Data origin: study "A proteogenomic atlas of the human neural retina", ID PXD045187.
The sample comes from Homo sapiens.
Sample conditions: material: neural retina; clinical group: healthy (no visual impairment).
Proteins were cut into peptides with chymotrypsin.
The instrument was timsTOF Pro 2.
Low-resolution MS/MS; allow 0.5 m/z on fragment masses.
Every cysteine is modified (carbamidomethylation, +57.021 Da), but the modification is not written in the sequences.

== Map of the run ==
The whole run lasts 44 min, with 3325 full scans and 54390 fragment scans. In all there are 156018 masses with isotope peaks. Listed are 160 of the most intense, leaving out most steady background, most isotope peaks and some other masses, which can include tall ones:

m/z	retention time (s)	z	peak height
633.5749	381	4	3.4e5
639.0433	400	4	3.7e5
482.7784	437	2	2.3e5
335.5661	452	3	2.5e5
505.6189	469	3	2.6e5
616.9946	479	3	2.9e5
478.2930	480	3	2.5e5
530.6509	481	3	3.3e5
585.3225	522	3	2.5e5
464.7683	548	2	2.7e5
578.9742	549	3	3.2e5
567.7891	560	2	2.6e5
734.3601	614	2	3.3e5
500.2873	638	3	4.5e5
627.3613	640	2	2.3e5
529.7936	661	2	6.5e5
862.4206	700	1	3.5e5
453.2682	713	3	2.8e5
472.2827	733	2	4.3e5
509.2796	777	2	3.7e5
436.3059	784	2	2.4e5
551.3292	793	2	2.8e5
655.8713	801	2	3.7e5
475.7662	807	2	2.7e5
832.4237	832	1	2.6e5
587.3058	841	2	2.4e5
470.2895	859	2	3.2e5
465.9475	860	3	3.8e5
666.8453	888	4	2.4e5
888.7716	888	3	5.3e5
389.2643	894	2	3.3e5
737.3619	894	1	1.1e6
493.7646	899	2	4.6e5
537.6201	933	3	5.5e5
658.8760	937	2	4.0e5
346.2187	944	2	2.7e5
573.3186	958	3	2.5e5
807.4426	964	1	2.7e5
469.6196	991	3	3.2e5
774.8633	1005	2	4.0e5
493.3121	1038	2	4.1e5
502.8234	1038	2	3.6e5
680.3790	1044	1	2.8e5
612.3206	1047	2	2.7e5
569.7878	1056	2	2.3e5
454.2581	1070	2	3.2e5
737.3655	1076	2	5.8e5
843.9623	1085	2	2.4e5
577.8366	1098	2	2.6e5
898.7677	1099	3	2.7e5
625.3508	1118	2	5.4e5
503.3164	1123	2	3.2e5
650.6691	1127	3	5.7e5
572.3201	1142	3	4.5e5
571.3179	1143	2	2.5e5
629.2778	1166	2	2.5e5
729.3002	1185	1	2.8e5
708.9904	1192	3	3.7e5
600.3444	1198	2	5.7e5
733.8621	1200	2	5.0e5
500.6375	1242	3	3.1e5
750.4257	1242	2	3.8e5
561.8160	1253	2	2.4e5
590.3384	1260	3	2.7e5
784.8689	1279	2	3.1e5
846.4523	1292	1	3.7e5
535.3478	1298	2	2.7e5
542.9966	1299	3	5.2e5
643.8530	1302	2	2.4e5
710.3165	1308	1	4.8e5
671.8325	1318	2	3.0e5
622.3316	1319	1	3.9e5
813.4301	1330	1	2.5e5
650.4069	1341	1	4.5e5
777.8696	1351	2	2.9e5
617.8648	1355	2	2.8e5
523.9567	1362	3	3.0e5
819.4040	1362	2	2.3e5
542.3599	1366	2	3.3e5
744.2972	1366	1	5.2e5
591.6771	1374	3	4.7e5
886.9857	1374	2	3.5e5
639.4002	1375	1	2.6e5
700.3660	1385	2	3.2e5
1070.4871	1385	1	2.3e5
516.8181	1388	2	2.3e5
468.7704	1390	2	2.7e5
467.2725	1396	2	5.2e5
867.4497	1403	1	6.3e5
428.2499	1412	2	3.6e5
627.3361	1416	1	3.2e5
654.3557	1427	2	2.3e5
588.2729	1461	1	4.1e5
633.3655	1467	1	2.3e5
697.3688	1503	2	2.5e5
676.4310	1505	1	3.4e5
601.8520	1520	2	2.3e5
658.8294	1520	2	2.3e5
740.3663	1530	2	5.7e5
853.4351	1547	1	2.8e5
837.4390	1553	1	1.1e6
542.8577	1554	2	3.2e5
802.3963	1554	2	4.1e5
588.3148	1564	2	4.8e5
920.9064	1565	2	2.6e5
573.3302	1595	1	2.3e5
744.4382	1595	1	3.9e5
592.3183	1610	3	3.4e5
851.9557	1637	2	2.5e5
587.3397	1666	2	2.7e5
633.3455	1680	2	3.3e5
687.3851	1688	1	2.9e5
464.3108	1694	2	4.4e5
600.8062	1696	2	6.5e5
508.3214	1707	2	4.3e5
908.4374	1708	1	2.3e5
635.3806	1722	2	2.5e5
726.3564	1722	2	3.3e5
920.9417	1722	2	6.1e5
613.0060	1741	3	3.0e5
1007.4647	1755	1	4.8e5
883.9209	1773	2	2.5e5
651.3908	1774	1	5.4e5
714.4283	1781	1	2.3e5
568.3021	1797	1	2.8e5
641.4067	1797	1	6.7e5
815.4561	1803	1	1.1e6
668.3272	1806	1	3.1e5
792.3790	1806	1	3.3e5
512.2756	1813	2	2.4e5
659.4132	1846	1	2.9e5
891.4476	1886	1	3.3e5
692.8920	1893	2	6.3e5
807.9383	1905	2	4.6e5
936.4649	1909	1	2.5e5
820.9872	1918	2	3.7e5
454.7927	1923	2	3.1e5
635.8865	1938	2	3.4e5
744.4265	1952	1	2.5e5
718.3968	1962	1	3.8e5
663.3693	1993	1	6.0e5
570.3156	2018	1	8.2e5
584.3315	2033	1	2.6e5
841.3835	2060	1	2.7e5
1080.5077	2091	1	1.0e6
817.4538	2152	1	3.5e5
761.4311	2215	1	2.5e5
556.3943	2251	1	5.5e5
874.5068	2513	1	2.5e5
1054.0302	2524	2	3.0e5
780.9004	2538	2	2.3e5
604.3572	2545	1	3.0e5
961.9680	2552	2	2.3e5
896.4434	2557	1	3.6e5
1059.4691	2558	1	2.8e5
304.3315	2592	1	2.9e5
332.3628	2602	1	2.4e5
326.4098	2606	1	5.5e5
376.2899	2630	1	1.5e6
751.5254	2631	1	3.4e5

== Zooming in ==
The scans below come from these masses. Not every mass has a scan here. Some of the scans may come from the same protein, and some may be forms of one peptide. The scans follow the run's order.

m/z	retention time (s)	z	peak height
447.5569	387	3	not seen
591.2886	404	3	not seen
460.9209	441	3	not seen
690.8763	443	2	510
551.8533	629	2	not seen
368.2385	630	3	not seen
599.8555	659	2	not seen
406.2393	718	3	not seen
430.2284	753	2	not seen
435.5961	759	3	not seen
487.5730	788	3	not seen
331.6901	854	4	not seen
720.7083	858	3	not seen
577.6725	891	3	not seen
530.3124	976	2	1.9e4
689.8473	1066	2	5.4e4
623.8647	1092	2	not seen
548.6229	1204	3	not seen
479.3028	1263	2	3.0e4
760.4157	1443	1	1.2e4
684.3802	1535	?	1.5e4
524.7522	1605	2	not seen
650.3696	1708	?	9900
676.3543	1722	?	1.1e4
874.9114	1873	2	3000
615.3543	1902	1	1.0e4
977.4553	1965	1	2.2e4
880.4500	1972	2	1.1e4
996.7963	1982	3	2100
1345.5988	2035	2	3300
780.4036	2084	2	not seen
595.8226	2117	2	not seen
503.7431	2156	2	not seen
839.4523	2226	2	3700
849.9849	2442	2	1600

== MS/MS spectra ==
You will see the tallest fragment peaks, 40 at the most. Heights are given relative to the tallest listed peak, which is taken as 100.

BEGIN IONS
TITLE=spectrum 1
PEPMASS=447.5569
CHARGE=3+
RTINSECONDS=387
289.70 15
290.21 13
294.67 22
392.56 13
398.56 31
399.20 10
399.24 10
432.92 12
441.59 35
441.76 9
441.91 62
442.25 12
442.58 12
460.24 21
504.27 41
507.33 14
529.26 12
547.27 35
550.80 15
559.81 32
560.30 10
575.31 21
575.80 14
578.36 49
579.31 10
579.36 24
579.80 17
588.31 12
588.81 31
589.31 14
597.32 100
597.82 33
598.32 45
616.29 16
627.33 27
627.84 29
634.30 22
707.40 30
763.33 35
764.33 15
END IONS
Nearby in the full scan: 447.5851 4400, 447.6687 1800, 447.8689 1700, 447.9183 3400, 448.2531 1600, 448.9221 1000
Ion assignments:
| m/z | ion |
|---|---|
| 507.33 | y4 |
| 578.36 | y5 +A |
| 289.70 | y5++ |
| 707.40 | y6 +E |
| 627.33 | y11++ |
| 460.24 | b4 |
| 547.27 | b5 +S |
| 634.30 | b6 +S |
| 763.33 | b7 +E |
| 559.81 | b10++ +ARK |
| 588.31 | b11++ +G |
| 529.26 | b5-H2O |
| 616.29 | b6-H2O |
| 550.80 | b10-H2O++ |
| 579.31 | y5 13C |
| 764.33 | b7 13C |
Ranked matches:
1. SSRESSEARKGF (99%)
Source protein: Cytochrome b-c1 complex subunit Rieske, mitochondrial (UQCRFS1, P47985)

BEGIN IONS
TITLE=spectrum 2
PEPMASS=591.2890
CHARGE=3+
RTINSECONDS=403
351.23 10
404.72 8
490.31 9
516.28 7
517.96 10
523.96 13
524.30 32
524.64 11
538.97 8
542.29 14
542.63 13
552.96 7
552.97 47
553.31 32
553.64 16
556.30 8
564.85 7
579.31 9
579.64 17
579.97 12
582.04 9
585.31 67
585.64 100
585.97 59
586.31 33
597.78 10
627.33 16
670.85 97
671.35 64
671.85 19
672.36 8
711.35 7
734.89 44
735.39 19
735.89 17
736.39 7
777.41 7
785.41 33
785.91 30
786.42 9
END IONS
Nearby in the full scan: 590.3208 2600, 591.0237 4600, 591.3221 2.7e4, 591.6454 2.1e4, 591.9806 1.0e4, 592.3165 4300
Ion assignments:
| m/z | ion |
|---|---|
| 351.23 | y3 +KGF |
| 627.33 | y11++ |
| 670.85 | y12++ +S |
| 734.89 | y13++ +K |
| 785.41 | y14++ +T |
| 552.97 | y15+++ +S |
| 597.78 | b11++ |
| 711.35 | b13++ +AR |
| 777.41 | y7-NH3 |
| 524.30 | y14+++ or b10-H2O++ |
| 585.64 | parent-H2O+++ |
Ranked matches:
1. DSTKSSRESSEARKGF (90%)
Source protein: Cytochrome b-c1 complex subunit Rieske, mitochondrial (UQCRFS1, P47985)

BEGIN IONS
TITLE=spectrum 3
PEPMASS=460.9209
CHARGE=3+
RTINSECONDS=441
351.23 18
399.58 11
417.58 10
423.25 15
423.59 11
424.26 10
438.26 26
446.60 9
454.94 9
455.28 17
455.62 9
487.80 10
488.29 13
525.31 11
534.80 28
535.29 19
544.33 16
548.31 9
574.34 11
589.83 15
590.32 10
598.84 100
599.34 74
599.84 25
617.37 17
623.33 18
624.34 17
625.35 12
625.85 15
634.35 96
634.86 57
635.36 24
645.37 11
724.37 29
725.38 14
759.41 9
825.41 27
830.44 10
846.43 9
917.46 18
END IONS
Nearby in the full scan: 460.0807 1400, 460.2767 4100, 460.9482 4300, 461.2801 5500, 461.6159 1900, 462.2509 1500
Ion assignments:
| m/z | ion |
|---|---|
| 351.23 | y3 +KGF |
| 438.26 | y4 +S |
| 623.33 | y6 +GQ |
| 724.37 | y7 +T |
| 825.41 | y8 +T |
| 534.80 | y10++ +DK |
| 598.84 | y11++ +K |
| 634.35 | y12++ +A |
| 548.31 | y5-H2O |
| 455.28 | parent-H2O+++ |
| 725.38 | y7 13C |
Ranked matches:
1. LAKDKTTGQSKGF (99%)
Source protein: Eukaryotic translation initiation factor 3 subunit G (EIF3G, O75821)

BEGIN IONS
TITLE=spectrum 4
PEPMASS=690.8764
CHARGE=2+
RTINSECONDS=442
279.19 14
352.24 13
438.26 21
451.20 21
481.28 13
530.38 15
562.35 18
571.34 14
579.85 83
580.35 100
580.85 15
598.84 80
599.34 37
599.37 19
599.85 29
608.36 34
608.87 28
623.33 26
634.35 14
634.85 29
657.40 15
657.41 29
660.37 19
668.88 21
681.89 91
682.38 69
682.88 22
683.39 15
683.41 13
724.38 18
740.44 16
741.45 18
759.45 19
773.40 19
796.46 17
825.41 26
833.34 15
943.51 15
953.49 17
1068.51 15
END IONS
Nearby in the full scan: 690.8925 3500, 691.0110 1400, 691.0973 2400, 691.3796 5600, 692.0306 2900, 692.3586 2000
The same neutral mass as scan 3, in a different charge state and at about the same time. The peaks in common include scan 3's y4, y6, y7, y8, y11++ and y12++.
Ion assignments:
| m/z | ion |
|---|---|
| 438.26 | y4 |
| 623.33 | y6 +GQ |
| 724.38 | y7 +T |
| 825.41 | y8 +T |
| 953.49 | y9 +K |
| 1068.51 | y10 +D |
| 598.84 | y11++ +K |
| 634.35 | y12++ +A |
| 657.41 | b6 |
| 943.51 | b9 +TGQ |
| 579.85 | b11++ +SK |
| 608.36 | b12++ +G |
| 740.44 | b7-H2O |
| 741.45 | b7-NH3 |
| 681.89 | parent-H2O++ |
Ranked matches:
1. LAKDKTTGQSKGF (99%)
Source protein: Eukaryotic translation initiation factor 3 subunit G (EIF3G, O75821)

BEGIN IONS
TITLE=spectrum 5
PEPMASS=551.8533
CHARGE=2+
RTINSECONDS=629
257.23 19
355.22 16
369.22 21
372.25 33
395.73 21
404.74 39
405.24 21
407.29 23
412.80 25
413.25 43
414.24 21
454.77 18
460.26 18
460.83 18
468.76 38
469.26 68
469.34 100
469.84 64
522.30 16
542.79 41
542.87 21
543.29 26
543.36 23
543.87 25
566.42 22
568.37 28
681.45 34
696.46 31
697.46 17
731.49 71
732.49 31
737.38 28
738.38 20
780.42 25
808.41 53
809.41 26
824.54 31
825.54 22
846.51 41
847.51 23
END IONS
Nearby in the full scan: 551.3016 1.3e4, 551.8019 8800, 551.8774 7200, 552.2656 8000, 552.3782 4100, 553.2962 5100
Ion assignments:
| m/z | ion |
|---|---|
| 407.29 | y3 +KIF |
| 731.49 | y6 +PVK |
| 846.51 | y7 +D |
| 257.23 | b2 +KK |
| 372.25 | b3 +D |
| 469.26 | b4 +P |
| 568.37 | b5 +V |
| 696.46 | b6 +K |
| 824.54 | b7 +K |
| 412.80 | b7++ |
| 355.22 | b3-NH3 |
| 542.79 | parent-H2O++ |
| 697.46 | b6 13C |
| 732.49 | y6 13C |
| 847.51 | y7 13C |
Ranked matches:
1. KKDPVKKIF (99%)
Source protein: Heterogeneous nuclear ribonucleoprotein A/B (HNRNPAB, Q99729)

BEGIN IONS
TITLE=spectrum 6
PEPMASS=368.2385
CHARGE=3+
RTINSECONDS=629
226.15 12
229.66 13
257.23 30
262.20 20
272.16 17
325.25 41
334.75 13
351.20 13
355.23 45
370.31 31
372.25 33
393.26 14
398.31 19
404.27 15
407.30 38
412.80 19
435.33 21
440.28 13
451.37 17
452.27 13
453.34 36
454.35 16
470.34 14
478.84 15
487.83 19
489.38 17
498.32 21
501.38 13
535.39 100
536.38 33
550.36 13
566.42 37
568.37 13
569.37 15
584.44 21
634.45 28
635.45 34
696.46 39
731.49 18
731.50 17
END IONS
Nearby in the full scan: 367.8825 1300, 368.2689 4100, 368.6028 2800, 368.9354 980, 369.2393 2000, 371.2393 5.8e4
Same neutral mass as scan 5, at another charge and at about the same time. Shared peaks include that scan's b2, b3, b5, b6, b7++, y3 and y6.
Ion assignments:
| m/z | ion |
|---|---|
| 407.30 | y3 +KIF |
| 535.39 | y4 +K |
| 634.45 | y5 +V |
| 731.49 | y6 +P |
| 487.83 | y8++ +KD |
| 257.23 | b2 +KK |
| 372.25 | b3 +D |
| 568.37 | b5 +PV |
| 696.46 | b6 +K |
| 412.80 | b7++ +K |
| 355.23 | b3-NH3 |
| 550.36 | b5-H2O |
| 536.38 | y4 13C |
Ranked matches:
1. KKDPVKKIF (99%)
Source protein: Heterogeneous nuclear ribonucleoprotein A/B (HNRNPAB, Q99729)

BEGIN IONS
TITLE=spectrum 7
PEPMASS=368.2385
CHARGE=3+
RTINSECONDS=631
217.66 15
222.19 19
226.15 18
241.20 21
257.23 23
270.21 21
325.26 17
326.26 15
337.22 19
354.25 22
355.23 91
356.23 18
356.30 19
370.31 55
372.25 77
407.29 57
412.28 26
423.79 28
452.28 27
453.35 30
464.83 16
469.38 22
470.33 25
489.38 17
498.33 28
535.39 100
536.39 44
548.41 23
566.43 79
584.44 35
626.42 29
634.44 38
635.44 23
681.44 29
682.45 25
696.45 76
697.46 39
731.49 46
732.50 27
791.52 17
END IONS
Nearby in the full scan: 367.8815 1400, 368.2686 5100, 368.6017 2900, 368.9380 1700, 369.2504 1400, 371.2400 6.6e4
Same precursor as scan 6 and at about the same time. The peaks in common include scan 6's b2, b3, b6, y3, y4, y5 and y6.
Ion assignments:
| m/z | ion |
|---|---|
| 407.29 | y3 +KIF |
| 535.39 | y4 +K |
| 634.44 | y5 +V |
| 731.49 | y6 +P |
| 423.79 | y7++ +D |
| 257.23 | b2 +KK |
| 372.25 | b3 +D |
| 696.45 | b6 +PVK |
| 354.25 | b3-H2O |
| 355.23 | b3-NH3 |
| 226.15 | b4-H2O++ |
| 469.38 | b4 or b8++ |
| 356.23 | b3-NH3 13C |
| 536.39 | y4 13C |
| 697.46 | b6 13C |
| 732.50 | y6 13C |
Ranked matches:
1. KKDPVKKIF (99%)
Source protein: Heterogeneous nuclear ribonucleoprotein A/B (HNRNPAB, Q99729)

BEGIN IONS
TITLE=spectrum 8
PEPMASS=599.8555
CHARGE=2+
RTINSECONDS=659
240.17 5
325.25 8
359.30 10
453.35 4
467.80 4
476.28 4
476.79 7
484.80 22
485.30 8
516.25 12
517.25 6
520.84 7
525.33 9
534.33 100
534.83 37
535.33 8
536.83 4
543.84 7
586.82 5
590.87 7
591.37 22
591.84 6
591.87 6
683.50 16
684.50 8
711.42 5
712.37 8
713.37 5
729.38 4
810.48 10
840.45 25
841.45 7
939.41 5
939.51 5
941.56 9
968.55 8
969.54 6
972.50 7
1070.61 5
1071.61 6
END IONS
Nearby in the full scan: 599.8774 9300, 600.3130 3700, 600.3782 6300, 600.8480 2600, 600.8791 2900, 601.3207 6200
Ion assignments:
| m/z | ion |
|---|---|
| 359.30 | y3 +KVL |
| 683.50 | y6 +PVK |
| 941.56 | y8 +EE |
| 1070.61 | y9 +E |
| 516.25 | b4 |
| 712.37 | b6 +PV |
| 840.45 | b7 +K |
| 968.55 | b8 +K |
| 484.80 | b8++ |
| 534.33 | b9++ +V |
| 240.17 | b2-H2O |
| 525.33 | b9-H2O++ |
| 590.87 | parent-H2O++ |
| 517.25 | b4 13C |
| 684.50 | y6 13C |
| 713.37 | b6 13C |
| 841.45 | b7 13C |
| 969.54 | b8 13C |
Ranked matches:
1. KEEEPVKKVL (99%)
Source protein: Heterogeneous nuclear ribonucleoprotein A/B (HNRNPAB, Q99729)

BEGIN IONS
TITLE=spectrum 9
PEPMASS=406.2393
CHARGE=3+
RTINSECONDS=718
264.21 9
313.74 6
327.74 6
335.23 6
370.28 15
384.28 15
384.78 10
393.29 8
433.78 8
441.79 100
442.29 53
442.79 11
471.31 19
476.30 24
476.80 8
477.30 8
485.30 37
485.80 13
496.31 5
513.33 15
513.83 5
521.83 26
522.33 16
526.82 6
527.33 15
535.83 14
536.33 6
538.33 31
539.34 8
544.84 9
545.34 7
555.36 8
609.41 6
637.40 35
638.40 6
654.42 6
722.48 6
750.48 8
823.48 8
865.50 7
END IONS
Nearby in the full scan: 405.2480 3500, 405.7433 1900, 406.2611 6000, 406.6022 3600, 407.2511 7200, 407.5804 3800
Ion assignments:
| m/z | ion |
|---|---|
| 335.23 | y3 +STK |
| 555.36 | b4 |
| 654.42 | b5 +V |
| 327.74 | b5++ |
| 384.28 | b6++ +L |
| 441.79 | b7++ +D |
| 485.30 | b8++ +S |
| 535.83 | b9++ +T |
| 545.34 | y5-H2O |
| 521.83 | y9-H2O++ |
| 538.33 | b4-NH3 |
| 750.48 | b6-NH3 |
| 865.50 | b7-NH3 |
| 476.30 | b8-H2O++ |
| 526.82 | b9-H2O++ |
| 539.34 | b4-NH3 13C |
Ranked matches:
1. RRLEVLDSTK (99%)
Source protein: Cytochrome b-c1 complex subunit Rieske, mitochondrial (UQCRFS1, P47985) (or a close relative)

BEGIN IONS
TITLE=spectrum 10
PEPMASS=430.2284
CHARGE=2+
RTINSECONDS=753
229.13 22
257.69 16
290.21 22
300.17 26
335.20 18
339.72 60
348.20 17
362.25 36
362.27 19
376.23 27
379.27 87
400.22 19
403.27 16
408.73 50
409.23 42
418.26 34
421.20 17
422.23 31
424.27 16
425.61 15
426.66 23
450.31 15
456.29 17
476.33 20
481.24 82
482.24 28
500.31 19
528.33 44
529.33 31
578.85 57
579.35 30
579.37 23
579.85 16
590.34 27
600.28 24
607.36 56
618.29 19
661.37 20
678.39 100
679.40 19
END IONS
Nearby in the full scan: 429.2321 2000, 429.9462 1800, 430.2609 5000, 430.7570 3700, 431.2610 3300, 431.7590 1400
Ion assignments:
| m/z | ion |
|---|---|
| 481.24 | y4 |
| 618.29 | y5 +H |
| 379.27 | b3 +KIH |
| 476.33 | b4 +P |
| 607.36 | b5 +M |
| 678.39 | b6 +A |
| 339.72 | b6++ |
| 362.25 | b3-NH3 |
| 590.34 | b5-NH3 |
| 661.37 | b6-NH3 |
| 579.37 | a5 |
| 421.20 | parent-H2O++ |
| 482.24 | y4 13C |
| 679.40 | b6 13C |
Ranked matches:
1. KIHPMAY (99%)
Source protein: Casein kinase II subunit beta (CSNK2B, P67870)

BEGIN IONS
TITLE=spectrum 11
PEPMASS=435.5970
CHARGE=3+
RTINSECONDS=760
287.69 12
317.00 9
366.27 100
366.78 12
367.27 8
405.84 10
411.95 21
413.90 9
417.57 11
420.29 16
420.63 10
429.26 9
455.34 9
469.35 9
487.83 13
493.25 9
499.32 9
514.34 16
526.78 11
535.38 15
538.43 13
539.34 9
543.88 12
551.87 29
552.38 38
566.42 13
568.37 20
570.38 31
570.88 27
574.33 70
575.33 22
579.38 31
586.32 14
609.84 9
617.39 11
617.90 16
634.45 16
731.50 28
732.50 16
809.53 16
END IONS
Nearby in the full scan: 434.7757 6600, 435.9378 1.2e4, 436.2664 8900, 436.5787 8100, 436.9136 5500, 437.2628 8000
Compared with scan 6, this peptide measures about 202.08 Da heavier. Shared peaks include that scan's y4, y5, y6 and y8++. Shifted by that mass: that scan's b3 to 574.33 (b5 here).
Ion assignments:
| m/z | ion |
|---|---|
| 535.38 | y4 |
| 634.45 | y5 +V |
| 731.50 | y6 +P |
| 366.27 | y6++ |
| 487.83 | y8++ +KD |
| 551.87 | y9++ +K |
| 574.33 | b5 |
| 287.69 | b5++ |
| 570.38 | b10++ |
| 617.39 | y10++ or y5-NH3 |
| 575.33 | b5 13C |
| 732.50 | y6 13C |
Ranked matches:
1. AMKKDPVKKIF (99%)
Source protein: Heterogeneous nuclear ribonucleoprotein A/B (HNRNPAB, Q99729)

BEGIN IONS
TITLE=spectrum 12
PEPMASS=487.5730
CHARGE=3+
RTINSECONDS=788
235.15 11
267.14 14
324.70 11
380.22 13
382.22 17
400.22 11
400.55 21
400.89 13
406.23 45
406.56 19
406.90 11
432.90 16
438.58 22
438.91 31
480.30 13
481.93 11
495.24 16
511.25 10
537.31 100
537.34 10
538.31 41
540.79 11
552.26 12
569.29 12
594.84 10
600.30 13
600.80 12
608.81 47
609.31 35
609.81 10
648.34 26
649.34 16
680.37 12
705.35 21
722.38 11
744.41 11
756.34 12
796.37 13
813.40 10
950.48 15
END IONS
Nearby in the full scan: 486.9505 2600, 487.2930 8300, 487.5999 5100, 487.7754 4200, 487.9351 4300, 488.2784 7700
Ion assignments: no ion series assigned
Ranked matches: no confident match

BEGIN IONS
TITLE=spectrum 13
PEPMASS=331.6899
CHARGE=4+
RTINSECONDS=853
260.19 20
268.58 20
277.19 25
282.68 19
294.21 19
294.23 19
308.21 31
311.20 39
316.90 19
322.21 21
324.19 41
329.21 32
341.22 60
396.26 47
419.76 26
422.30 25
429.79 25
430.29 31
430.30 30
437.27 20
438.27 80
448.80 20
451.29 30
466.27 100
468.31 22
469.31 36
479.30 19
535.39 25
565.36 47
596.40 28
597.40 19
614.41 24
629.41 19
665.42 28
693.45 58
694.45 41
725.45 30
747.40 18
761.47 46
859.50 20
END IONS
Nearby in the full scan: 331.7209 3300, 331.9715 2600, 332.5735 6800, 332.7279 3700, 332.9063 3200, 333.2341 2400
Ion assignments:
| m/z | ion |
|---|---|
| 294.21 | y2 +KF |
| 422.30 | y3 +K |
| 535.39 | y4 +L |
| 761.47 | y6 +PE |
| 429.79 | y7++ +P |
| 329.21 | b3 +(ac)-SKA |
| 466.27 | b4 +H |
| 277.19 | y2-NH3 |
| 311.20 | b3-H2O |
Ranked matches:
1. (ac)-SKAHPPELKKF (99%)
Source protein: Putative small nuclear ribonucleoprotein G-like protein 15 (SNRPGP15, A8MWD9) (or a close relative)

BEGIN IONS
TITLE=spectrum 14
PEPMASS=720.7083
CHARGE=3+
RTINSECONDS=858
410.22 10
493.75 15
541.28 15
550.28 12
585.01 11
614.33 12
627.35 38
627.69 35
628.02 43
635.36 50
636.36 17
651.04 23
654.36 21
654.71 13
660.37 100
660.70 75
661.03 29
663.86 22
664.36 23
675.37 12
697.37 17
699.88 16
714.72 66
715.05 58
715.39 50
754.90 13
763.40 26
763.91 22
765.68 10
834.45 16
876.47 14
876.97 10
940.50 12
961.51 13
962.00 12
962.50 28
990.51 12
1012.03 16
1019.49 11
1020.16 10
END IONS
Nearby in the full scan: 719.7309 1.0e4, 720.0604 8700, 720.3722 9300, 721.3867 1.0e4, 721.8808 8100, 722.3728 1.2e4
Ion assignments:
| m/z | ion |
|---|---|
| 410.22 | y3 +EVY |
| 635.36 | y5 +PK |
| 834.45 | y7 +AQ |
| 961.51 | y17++ |
| 1012.03 | y18++ +T |
| 675.37 | y18+++ |
| 697.37 | b7 |
| 493.75 | b9++ +CE |
| 550.28 | b10++ +I |
| 614.33 | b11++ +K |
| 663.86 | b12++ +V |
| 940.50 | b17++ |
| 627.35 | b17+++ |
| 990.51 | b18++ +V |
| 660.37 | b18+++ |
| 541.28 | b10-H2O++ or a6 |
| 763.40 | y6 or b14++ |
| 714.72 | parent-H2O+++ |
| 636.36 | y5 13C |
Ranked matches:
1. HTVSGSKCEIKVAQPKEVY (99%)
Source protein: Heterogeneous nuclear ribonucleoprotein A/B (HNRNPAB, Q99729)

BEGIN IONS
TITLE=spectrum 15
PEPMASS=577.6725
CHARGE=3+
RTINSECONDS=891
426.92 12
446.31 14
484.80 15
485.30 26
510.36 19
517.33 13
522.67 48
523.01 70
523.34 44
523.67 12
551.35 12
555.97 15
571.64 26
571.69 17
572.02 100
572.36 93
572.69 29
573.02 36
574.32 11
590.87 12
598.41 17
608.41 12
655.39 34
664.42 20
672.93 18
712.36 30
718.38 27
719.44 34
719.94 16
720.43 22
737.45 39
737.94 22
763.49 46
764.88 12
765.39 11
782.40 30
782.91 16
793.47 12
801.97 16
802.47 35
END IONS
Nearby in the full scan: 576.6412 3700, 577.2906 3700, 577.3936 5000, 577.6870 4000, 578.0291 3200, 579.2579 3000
Ion assignments:
| m/z | ion |
|---|---|
| 551.35 | y4 |
| 664.42 | y5 +L |
| 763.49 | y6 +V |
| 446.31 | y7++ +K |
| 510.36 | y8++ +K |
| 608.41 | y10++ +PV |
| 672.93 | y11++ +E |
| 737.45 | y12++ +E |
| 801.97 | y13++ +E |
| 712.36 | b6 |
| 484.80 | b8++ +KK |
| 590.87 | b10++ +VL |
| 655.39 | b11++ +E |
| 719.44 | b12++ +K |
| 523.01 | b13+++ +K |
| 572.02 | parent-H2O+++ |
Ranked matches:
1. KEEEPVKKVLEKKF (99%)
Source protein: Heterogeneous nuclear ribonucleoprotein A/B (HNRNPAB, Q99729)

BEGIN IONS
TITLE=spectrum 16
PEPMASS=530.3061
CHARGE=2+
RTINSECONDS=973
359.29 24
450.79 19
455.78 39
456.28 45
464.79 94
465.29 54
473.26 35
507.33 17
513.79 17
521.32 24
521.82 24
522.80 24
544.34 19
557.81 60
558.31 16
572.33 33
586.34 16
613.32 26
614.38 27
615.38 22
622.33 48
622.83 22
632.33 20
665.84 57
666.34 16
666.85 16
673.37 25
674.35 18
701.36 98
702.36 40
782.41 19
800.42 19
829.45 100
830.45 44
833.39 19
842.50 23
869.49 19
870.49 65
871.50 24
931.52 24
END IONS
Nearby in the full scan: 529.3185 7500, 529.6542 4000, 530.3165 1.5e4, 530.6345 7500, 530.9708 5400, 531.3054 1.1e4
Ion assignments:
| m/z | ion |
|---|---|
| 359.29 | y3 +KVL |
| 931.52 | y9 |
| 473.26 | b5 |
| 572.33 | b6 +V |
| 701.36 | b7 +E |
| 829.45 | b8 +K |
| 464.79 | b9++ +V |
| 544.34 | a6 |
| 673.37 | a7 |
| 521.32 | parent-H2O++ |
| 702.36 | b7 13C |
| 830.45 | b8 13C |
Ranked matches:
1. KDAASVEKVL (99%)
Source protein: Heterogeneous nuclear ribonucleoprotein A/B (HNRNPAB, Q99729)

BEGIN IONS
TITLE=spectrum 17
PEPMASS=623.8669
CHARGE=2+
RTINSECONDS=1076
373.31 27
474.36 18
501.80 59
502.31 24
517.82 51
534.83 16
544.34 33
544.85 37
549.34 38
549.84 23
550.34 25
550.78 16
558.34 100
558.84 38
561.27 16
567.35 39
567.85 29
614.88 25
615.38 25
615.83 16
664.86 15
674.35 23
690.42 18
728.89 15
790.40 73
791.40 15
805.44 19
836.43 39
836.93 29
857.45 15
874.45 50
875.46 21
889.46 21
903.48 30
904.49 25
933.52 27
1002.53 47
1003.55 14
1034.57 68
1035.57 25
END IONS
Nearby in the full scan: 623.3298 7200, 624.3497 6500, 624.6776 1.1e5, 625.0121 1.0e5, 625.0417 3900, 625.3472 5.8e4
Ion assignments:
| m/z | ion |
|---|---|
| 373.31 | y3 +KLL |
| 474.36 | y4 +T |
| 690.42 | y6 +SE |
| 805.44 | y7 +D |
| 933.52 | y8 +K |
| 1034.57 | y9 +T |
| 517.82 | y9++ |
| 567.35 | y10++ +V |
| 874.45 | b8 |
| 1002.53 | b9 +K |
| 501.80 | b9++ |
| 857.45 | b8-NH3 |
| 558.34 | b10++ or y10-H2O++ |
| 614.88 | parent-H2O++ |
| 875.46 | b8 13C |
| 1003.55 | b9 13C |
| 1035.57 | y9 13C |
Ranked matches:
1. IVTKDSETKLL (99%)
Source protein: Phosphopantothenate--cysteine ligase (PPCS, Q9HAB8)

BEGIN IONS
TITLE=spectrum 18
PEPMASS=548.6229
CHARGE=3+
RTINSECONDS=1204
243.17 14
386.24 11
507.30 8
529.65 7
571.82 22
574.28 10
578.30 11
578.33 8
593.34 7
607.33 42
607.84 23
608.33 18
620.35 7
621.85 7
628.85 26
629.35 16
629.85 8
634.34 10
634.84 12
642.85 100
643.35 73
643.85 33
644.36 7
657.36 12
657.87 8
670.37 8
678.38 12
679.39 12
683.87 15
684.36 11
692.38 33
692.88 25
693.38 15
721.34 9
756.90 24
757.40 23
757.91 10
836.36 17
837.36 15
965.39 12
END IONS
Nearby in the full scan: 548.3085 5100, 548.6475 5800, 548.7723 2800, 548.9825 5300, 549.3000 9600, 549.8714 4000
Ion assignments:
| m/z | ion |
|---|---|
| 386.24 | b3 +RTQ |
| 607.33 | b10++ |
| 642.85 | b11++ +A |
| 692.38 | b12++ +V |
Ranked matches:
1. RTQKEIEQEAAVEL (99%)
Source protein: Cytochrome b-c1 complex subunit Rieske, mitochondrial (UQCRFS1, P47985)

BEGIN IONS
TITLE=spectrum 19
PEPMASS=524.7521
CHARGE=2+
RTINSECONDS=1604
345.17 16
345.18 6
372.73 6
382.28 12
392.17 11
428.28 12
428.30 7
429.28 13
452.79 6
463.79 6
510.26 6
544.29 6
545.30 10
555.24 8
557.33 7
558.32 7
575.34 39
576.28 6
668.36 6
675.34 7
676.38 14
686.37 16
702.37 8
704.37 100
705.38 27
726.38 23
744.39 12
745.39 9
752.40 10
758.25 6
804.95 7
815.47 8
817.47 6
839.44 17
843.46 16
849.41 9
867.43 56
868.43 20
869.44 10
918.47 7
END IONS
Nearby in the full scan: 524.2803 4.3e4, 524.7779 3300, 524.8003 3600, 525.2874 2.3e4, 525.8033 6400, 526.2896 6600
Ion assignments:
| m/z | ion |
|---|---|
| 345.17 | y2 +YY |
| 849.41 | y6 |
| 428.28 | b4 |
| 575.34 | b5 +F |
| 704.37 | b6 +E |
| 867.43 | b7 +Y |
| 557.33 | b5-H2O |
| 686.37 | b6-H2O |
| 676.38 | a6 |
| 839.44 | a7 |
| 576.28 | b5 13C |
| 705.38 | b6 13C |
| 868.43 | b7 13C |
Ranked matches:
1. KAIDFEYY (99%)
Source protein: Pre-mRNA-splicing factor ISY1 homolog (ISY1, Q9ULR0)

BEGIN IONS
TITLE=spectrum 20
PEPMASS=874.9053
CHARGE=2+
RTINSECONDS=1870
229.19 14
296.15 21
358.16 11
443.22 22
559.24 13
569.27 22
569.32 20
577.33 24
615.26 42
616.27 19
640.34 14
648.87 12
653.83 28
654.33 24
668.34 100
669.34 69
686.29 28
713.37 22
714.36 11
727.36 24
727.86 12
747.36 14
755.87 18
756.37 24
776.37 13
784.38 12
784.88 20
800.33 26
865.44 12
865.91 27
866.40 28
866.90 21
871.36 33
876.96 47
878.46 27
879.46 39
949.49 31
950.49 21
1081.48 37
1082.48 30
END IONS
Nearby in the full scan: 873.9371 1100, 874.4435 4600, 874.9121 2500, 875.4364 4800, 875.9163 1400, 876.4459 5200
Ion assignments:
| m/z | ion |
|---|---|
| 296.15 | y3 +GGY |
| 443.22 | y4 +F |
| 615.26 | y6 +GD |
| 686.29 | y7 +A |
| 800.33 | y8 +N |
| 871.36 | y9 +A |
| 1081.48 | y11 +PI |
| 569.27 | b5 |
| 668.34 | b6 +V |
| 878.46 | b8 +PI |
| 949.49 | b9 +A |
| 653.83 | b13++ |
| 727.36 | b14++ +F |
| 755.87 | b15++ +G |
| 784.38 | b16++ +G |
| 747.36 | b7-H2O |
| 640.34 | a6 |
| 865.91 | parent-H2O++ |
| 616.27 | y6 13C |
| 950.49 | b9 13C |
| 1082.48 | y11 13C |
Ranked matches:
1. THLGCVPIANAGDFGGY (99%)
Source protein: Cytochrome b-c1 complex subunit Rieske, mitochondrial (UQCRFS1, P47985) (or a close relative)

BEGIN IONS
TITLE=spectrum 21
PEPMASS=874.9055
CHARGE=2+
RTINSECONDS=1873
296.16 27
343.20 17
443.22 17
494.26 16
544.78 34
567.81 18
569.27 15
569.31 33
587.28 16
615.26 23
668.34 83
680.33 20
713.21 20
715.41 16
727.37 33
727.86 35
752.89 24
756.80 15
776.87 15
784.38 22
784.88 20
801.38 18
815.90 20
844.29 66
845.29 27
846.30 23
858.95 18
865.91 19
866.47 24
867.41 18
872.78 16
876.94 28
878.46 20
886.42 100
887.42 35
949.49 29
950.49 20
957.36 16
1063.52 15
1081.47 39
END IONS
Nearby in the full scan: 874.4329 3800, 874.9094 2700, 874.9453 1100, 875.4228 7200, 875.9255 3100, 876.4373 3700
The same precursor as scan 20 and at about the same time. The peaks in common include that scan's b8, b9, b14++, b16++, y3, y4, y6 and y11.
Ion assignments:
| m/z | ion |
|---|---|
| 296.16 | y3 +GGY |
| 443.22 | y4 +F |
| 615.26 | y6 +GD |
| 1081.47 | y11 |
| 569.31 | b5 |
| 668.34 | b6 +V |
| 878.46 | b8 +PI |
| 949.49 | b9 +A |
| 1063.52 | b10 +N |
| 567.81 | b11++ +A |
| 727.37 | b14++ +GDF |
| 784.38 | b16++ +GG |
| 865.91 | parent-H2O++ |
| 950.49 | b9 13C |
Ranked matches:
1. THLGCVPIANAGDFGGY (99%)
Source protein: Cytochrome b-c1 complex subunit Rieske, mitochondrial (UQCRFS1, P47985) (or a close relative)

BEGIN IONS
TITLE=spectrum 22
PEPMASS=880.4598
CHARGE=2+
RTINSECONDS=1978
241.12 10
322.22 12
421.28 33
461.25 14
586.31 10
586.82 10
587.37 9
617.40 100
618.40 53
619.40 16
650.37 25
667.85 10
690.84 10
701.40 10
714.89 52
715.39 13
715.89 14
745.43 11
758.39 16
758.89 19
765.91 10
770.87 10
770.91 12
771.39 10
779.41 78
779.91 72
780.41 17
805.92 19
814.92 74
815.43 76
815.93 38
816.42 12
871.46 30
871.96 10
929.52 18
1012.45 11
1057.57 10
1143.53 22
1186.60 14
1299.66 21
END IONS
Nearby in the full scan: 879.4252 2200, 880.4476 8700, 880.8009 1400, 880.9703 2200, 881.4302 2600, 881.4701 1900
Ion assignments:
| m/z | ion |
|---|---|
| 461.25 | y4 |
| 1143.53 | y10 |
| 322.22 | b3 +IAH |
| 421.28 | b4 +V |
| 617.40 | b6 +PV |
| 929.52 | b9 +PSQ |
| 1057.57 | b10 +Q |
| 1186.60 | b11 +E |
| 1299.66 | b12 +I |
| 650.37 | b12++ |
| 714.89 | b13++ +E |
| 779.41 | b14++ or y14-H2O++ |
| 814.92 | b15++ or y15-H2O++ |
| 871.46 | parent-H2O++ |
| 618.40 | b6 13C |
Ranked matches:
1. IAHVPVPSQQEIEEAL (99%)
Source protein: Pre-mRNA-splicing factor ISY1 homolog (ISY1, Q9ULR0)

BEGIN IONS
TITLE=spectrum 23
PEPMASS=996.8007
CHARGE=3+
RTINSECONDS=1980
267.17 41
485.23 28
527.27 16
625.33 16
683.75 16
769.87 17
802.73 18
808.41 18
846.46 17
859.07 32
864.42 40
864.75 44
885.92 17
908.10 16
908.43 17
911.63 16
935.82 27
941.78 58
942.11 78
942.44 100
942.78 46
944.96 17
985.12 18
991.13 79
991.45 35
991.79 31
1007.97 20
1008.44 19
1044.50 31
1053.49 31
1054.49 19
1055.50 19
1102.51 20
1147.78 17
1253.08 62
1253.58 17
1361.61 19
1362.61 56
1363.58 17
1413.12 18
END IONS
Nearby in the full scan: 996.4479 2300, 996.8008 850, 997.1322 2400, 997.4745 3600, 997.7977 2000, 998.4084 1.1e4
Ion assignments:
| m/z | ion |
|---|---|
| 267.17 | y2 +TF |
| 485.23 | y4 +SM |
| 1053.49 | b9 |
| 527.27 | b9++ |
| 944.96 | b18++ |
| 1044.50 | b20++ +TV |
| 802.73 | b23+++ +SDD |
| 1253.08 | b24++ +V |
| 864.75 | b25+++ +S |
| 1361.61 | b26++ +M |
| 908.43 | b26+++ |
| 942.11 | b27+++ +T |
| 991.13 | parent-H2O+++ |
| 1054.49 | b9 13C |
Ranked matches:
1. KKFGNSEFDPPGPNVATTTVSDDVSMTF (60%)
Source protein: Eukaryotic translation initiation factor 3 subunit G (EIF3G, O75821), if the peptide is right

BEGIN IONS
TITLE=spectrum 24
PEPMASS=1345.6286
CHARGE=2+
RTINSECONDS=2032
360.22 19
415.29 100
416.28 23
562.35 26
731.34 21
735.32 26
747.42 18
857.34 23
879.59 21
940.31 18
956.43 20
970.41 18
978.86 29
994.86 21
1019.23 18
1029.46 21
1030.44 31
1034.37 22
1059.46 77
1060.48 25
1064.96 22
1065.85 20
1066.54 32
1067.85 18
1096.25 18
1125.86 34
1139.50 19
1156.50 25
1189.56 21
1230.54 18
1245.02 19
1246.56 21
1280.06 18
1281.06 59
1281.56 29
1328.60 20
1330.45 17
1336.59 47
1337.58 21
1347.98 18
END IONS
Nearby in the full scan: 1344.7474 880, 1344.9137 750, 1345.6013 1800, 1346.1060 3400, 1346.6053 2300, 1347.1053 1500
Ion assignments: no ion series assigned
Ranked matches: not identified

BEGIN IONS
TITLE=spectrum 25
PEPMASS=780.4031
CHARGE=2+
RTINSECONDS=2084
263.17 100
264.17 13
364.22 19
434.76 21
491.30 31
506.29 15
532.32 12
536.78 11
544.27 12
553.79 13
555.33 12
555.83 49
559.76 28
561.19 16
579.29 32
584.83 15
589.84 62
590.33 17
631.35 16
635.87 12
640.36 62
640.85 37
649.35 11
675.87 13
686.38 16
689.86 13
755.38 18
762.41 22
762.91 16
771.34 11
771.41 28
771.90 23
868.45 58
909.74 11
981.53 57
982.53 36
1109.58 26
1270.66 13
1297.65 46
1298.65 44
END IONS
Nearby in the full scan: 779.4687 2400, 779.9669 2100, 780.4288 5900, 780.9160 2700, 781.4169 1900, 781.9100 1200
Ion assignments:
| m/z | ion |
|---|---|
| 263.17 | y2 +PF |
| 364.22 | y3 +T |
| 579.29 | y5 +QS |
| 640.36 | b6 |
| 755.38 | b7 +D |
| 868.45 | b8 +L |
| 434.76 | b8++ |
| 981.53 | b9 +I |
| 491.30 | b9++ |
| 1109.58 | b10 +Q |
| 555.33 | b10++ |
| 1297.65 | b12 +ST |
| 649.35 | b12++ |
| 561.19 | y5-H2O |
| 771.41 | parent-H2O++ |
| 982.53 | b9 13C |
| 1298.65 | b12 13C |
Ranked matches:
1. SRPADLDLIQSTPF (99%)
Source protein: Mitochondrial fission factor (MFF, Q9GZY8)

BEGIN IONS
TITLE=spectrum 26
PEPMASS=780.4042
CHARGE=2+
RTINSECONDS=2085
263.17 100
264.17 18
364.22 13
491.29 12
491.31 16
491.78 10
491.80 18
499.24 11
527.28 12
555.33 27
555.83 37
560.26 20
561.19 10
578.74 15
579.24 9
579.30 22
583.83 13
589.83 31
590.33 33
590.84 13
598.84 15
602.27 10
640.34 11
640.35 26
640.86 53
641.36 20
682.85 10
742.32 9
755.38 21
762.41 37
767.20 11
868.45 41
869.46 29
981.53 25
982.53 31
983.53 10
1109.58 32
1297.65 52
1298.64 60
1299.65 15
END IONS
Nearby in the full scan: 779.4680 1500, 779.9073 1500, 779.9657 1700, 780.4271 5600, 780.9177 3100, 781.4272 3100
Same precursor as scan 25 and at about the same time. Recurring here: scan 25's b9, b9++, b10, b10++, b12, y2, y3 and y5.
Ion assignments:
| m/z | ion |
|---|---|
| 263.17 | y2 +PF |
| 364.22 | y3 +T |
| 579.30 | y5 +QS |
| 527.28 | b5 |
| 640.35 | b6 +L |
| 755.38 | b7 +D |
| 868.45 | b8 +L |
| 981.53 | b9 +I |
| 491.31 | b9++ |
| 1109.58 | b10 +Q |
| 555.33 | b10++ |
| 598.84 | b11++ +S |
| 1297.65 | b12 +T |
| 499.24 | a5 |
| 869.46 | b8 13C |
Ranked matches:
1. SRPADLDLIQSTPF (99%)
Source protein: Mitochondrial fission factor (MFF, Q9GZY8)

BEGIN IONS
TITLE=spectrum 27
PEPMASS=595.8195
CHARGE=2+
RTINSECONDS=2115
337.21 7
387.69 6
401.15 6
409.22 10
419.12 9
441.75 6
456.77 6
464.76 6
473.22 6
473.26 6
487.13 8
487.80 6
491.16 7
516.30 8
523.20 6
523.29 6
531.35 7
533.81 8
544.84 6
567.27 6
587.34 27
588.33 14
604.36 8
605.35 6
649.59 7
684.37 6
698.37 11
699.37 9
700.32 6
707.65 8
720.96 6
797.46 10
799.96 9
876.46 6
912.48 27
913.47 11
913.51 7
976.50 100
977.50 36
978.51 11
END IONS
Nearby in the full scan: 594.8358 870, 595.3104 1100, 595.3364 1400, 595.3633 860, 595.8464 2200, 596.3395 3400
Ion assignments:
| m/z | ion |
|---|---|
| 604.36 | y5 |
| 976.50 | y8 +SER |
| 587.34 | b5 |
| 684.37 | b6 +P |
| 797.46 | b7 +L |
| 912.48 | b8 +D |
| 913.47 | b8 13C |
| 977.50 | y8 13C |
Ranked matches:
1. TLSERPLDFL (90%)
Source protein: Mitochondrial fission factor (MFF, Q9GZY8)

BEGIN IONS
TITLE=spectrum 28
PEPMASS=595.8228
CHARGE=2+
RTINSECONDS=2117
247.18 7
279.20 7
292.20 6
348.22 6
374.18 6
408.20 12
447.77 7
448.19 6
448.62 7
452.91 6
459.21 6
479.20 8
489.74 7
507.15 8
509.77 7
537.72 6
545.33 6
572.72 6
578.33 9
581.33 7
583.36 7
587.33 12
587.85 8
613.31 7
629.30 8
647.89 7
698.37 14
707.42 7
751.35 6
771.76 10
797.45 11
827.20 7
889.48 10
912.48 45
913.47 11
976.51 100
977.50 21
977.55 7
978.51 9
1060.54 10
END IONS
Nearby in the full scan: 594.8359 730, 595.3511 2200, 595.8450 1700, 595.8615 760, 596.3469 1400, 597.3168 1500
The same precursor as scan 27 and at about the same time. Recurring here: that scan's b5, b7, b8 and y8.
Ion assignments:
| m/z | ion |
|---|---|
| 279.20 | y2 +FL |
| 507.15 | y4 +LD |
| 889.48 | y7 +ERP |
| 976.51 | y8 +S |
| 545.33 | y9++ +L |
| 587.33 | b5 |
| 797.45 | b7 +PL |
| 912.48 | b8 +D |
| 913.47 | b8 13C |
| 977.50 | y8 13C |
Ranked matches:
1. TLSERPLDFL (99%)
Source protein: Mitochondrial fission factor (MFF, Q9GZY8)

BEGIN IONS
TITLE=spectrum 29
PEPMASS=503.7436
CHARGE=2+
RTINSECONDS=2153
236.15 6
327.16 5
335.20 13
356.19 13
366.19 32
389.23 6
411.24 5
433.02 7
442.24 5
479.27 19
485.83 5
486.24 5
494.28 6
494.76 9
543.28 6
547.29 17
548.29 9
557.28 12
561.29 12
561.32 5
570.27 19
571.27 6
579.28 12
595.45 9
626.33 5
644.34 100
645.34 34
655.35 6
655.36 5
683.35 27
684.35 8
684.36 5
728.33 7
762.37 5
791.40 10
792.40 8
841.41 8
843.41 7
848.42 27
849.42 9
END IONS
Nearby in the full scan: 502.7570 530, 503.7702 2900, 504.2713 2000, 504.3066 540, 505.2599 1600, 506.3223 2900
Ion assignments:
| m/z | ion |
|---|---|
| 547.29 | y4 |
| 644.34 | y5 +P |
| 791.40 | y6 +F |
| 848.42 | y7 +G |
| 728.33 | b7 |
| 841.41 | b8 +L |
| 626.33 | y5-H2O |
| 442.24 | b5-H2O |
| 579.28 | b6-H2O |
| 335.20 | a4 |
| 494.76 | parent-H2O++ |
| 645.34 | y5 13C |
| 849.42 | y7 13C |
Ranked matches:
1. GTGFPHMLF (99%)
Source protein: Casein kinase II subunit beta (CSNK2B, P67870)

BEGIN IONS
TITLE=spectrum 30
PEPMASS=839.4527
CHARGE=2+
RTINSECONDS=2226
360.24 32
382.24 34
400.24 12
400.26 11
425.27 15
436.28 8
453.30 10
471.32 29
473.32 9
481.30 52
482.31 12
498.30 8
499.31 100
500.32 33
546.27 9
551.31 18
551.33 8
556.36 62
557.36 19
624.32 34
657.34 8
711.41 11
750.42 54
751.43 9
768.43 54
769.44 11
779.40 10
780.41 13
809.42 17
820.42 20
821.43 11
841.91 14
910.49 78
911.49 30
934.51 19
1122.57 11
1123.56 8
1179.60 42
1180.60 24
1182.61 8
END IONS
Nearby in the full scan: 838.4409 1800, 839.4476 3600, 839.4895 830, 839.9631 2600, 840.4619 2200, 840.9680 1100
Ion assignments:
| m/z | ion |
|---|---|
| 360.24 | y3 +LDL |
| 556.36 | y5 +PV |
| 910.49 | y8 +PEQ |
| 1179.60 | y11 +PAT |
| 400.24 | b4 |
| 499.31 | b5 +V |
| 768.43 | b8 +PAT |
| 1122.57 | b11 +PEQ |
| 382.24 | b4-H2O |
| 481.30 | b5-H2O |
| 750.42 | b8-H2O |
| 471.32 | a5 |
| 500.32 | b5 13C |
| 557.36 | y5 13C |
| 769.44 | b8 13C |
| 911.49 | y8 13C |
| 1123.56 | b11 13C |
| 1180.60 | y11 13C |
Ranked matches:
1. VQATVPATPEQPVLDL (90%)
Source protein: Cytochrome b-c1 complex subunit Rieske, mitochondrial (UQCRFS1, P47985) (or a close relative)

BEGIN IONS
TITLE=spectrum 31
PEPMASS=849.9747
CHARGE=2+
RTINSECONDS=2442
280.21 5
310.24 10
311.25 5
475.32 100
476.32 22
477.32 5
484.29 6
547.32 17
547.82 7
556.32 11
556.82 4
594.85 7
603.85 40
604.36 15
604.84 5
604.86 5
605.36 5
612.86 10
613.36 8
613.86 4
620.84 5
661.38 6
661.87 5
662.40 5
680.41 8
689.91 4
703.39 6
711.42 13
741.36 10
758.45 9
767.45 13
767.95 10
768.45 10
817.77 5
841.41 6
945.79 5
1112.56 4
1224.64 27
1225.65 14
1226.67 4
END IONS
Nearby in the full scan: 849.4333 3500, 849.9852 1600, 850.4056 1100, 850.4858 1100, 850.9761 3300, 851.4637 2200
Ion assignments:
| m/z | ion |
|---|---|
| 475.32 | y4 |
| 484.29 | b6 |
| 680.41 | b8 +PV |
| 767.45 | b9 +S |
| 556.32 | b13++ |
| 1224.64 | b14 +I |
| 612.86 | b14++ |
| 661.38 | b15++ +P |
| 547.32 | b13-H2O++ |
| 603.85 | b14-H2O++ |
| 758.45 | b17-H2O++ |
| 476.32 | y4 13C |
| 1225.65 | b14 13C |
Ranked matches:
1. GAGRAAPVSGSVTIPVLF (90%)
Source protein: Protein FAM171A2 (FAM171A2, A8MVW0)

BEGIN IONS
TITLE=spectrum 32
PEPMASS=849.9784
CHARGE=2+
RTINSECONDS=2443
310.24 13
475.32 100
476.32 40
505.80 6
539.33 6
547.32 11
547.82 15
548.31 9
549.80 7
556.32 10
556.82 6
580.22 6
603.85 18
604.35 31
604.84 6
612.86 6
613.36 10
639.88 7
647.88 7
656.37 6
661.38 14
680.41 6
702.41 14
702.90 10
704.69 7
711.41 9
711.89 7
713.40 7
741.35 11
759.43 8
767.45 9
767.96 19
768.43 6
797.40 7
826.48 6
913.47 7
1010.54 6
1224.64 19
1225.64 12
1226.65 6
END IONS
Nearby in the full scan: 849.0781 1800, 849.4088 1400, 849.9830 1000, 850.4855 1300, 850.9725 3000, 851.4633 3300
Same precursor as scan 31 and at about the same time. Recurring here: scan 31's b8, b9, b13++, b14, b15++ and y4.
Ion assignments:
| m/z | ion |
|---|---|
| 475.32 | y4 |
| 680.41 | b8 |
| 767.45 | b9 +S |
| 1010.54 | b12 +GSV |
| 505.80 | b12++ |
| 556.32 | b13++ +T |
| 1224.64 | b14 +I |
| 661.38 | b15++ +P |
| 476.32 | y4 13C |
| 1225.64 | b14 13C |
Ranked matches:
1. GAGRAAPVSGSVTIPVLF (90%)
Source protein: Protein FAM171A2 (FAM171A2, A8MVW0)

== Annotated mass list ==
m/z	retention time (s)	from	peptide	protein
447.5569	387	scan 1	SSRESSEARKGF	UQCRFS1
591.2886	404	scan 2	DSTKSSRESSEARKGF	UQCRFS1
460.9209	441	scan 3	LAKDKTTGQSKGF	EIF3G
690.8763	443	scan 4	LAKDKTTGQSKGF	EIF3G
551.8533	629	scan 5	KKDPVKKIF	HNRNPAB
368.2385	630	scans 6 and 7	KKDPVKKIF	HNRNPAB
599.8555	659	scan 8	KEEEPVKKVL	HNRNPAB
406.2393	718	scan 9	RRLEVLDSTK	UQCRFS1 (or a close relative)
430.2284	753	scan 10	KIHPMAY	CSNK2B
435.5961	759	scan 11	AMKKDPVKKIF	HNRNPAB
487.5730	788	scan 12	no label	-
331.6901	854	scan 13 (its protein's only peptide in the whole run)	(ac)-SKAHPPELKKF	SNRPGP15 (or a close relative) (rests on one peptide)
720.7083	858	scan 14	HTVSGSKCEIKVAQPKEVY	HNRNPAB
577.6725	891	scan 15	KEEEPVKKVLEKKF	HNRNPAB
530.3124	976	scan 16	KDAASVEKVL	HNRNPAB
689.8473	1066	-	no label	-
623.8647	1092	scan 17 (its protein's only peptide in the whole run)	IVTKDSETKLL	PPCS (rests on one peptide)
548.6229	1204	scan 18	RTQKEIEQEAAVEL	UQCRFS1
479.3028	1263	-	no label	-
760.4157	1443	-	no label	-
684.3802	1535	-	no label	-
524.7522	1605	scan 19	KAIDFEYY	ISY1
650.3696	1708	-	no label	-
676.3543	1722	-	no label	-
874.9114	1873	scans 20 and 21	THLGCVPIANAGDFGGY	UQCRFS1 (or a close relative)
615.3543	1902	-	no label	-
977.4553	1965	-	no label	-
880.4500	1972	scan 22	IAHVPVPSQQEIEEAL	ISY1
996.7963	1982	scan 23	KKFGNSEFDPPGPNVATTTVSDDVSMTF (uncertain)	EIF3G, if the peptide is right
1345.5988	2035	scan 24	no label	-
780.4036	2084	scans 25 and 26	SRPADLDLIQSTPF	MFF
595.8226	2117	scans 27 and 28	TLSERPLDFL	MFF
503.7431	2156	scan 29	GTGFPHMLF	CSNK2B
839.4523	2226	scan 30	VQATVPATPEQPVLDL	UQCRFS1 (or a close relative)
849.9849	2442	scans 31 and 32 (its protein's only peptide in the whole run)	GAGRAAPVSGSVTIPVLF	FAM171A2 (rests on one peptide)

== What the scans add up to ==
- Scans 1, 2, 9, 18, 20, 21 and 30: 6 peptides of Cytochrome b-c1 complex subunit Rieske, mitochondrial (UQCRFS1, P47985). These scans cover residues 30-45, 92-113, 179-192 and 218-234 of its 274 residues. 3 of the peptides could also come from a close relative.
- Scans 5, 6, 7, 8, 11, 14, 15 and 16: 6 peptides of Heterogeneous nuclear ribonucleoprotein A/B (HNRNPAB, Q99729). These scans cover residues 118-127, 146-156 and 203-235 of its 332 residues.
- Scans 10 and 29: 2 peptides of Casein kinase II subunit beta (CSNK2B, P67870). These scans cover residues 160-168 and 191-197 of its 215 residues.
- Scans 19 and 22: 2 peptides of Pre-mRNA-splicing factor ISY1 homolog (ISY1, Q9ULR0). These scans cover residues 153-160 and 240-255 of its 285 residues.
- Scans 25, 26, 27 and 28: 2 peptides of Mitochondrial fission factor (MFF, Q9GZY8). These scans cover residues 95-108 and 121-130 of its 342 residues.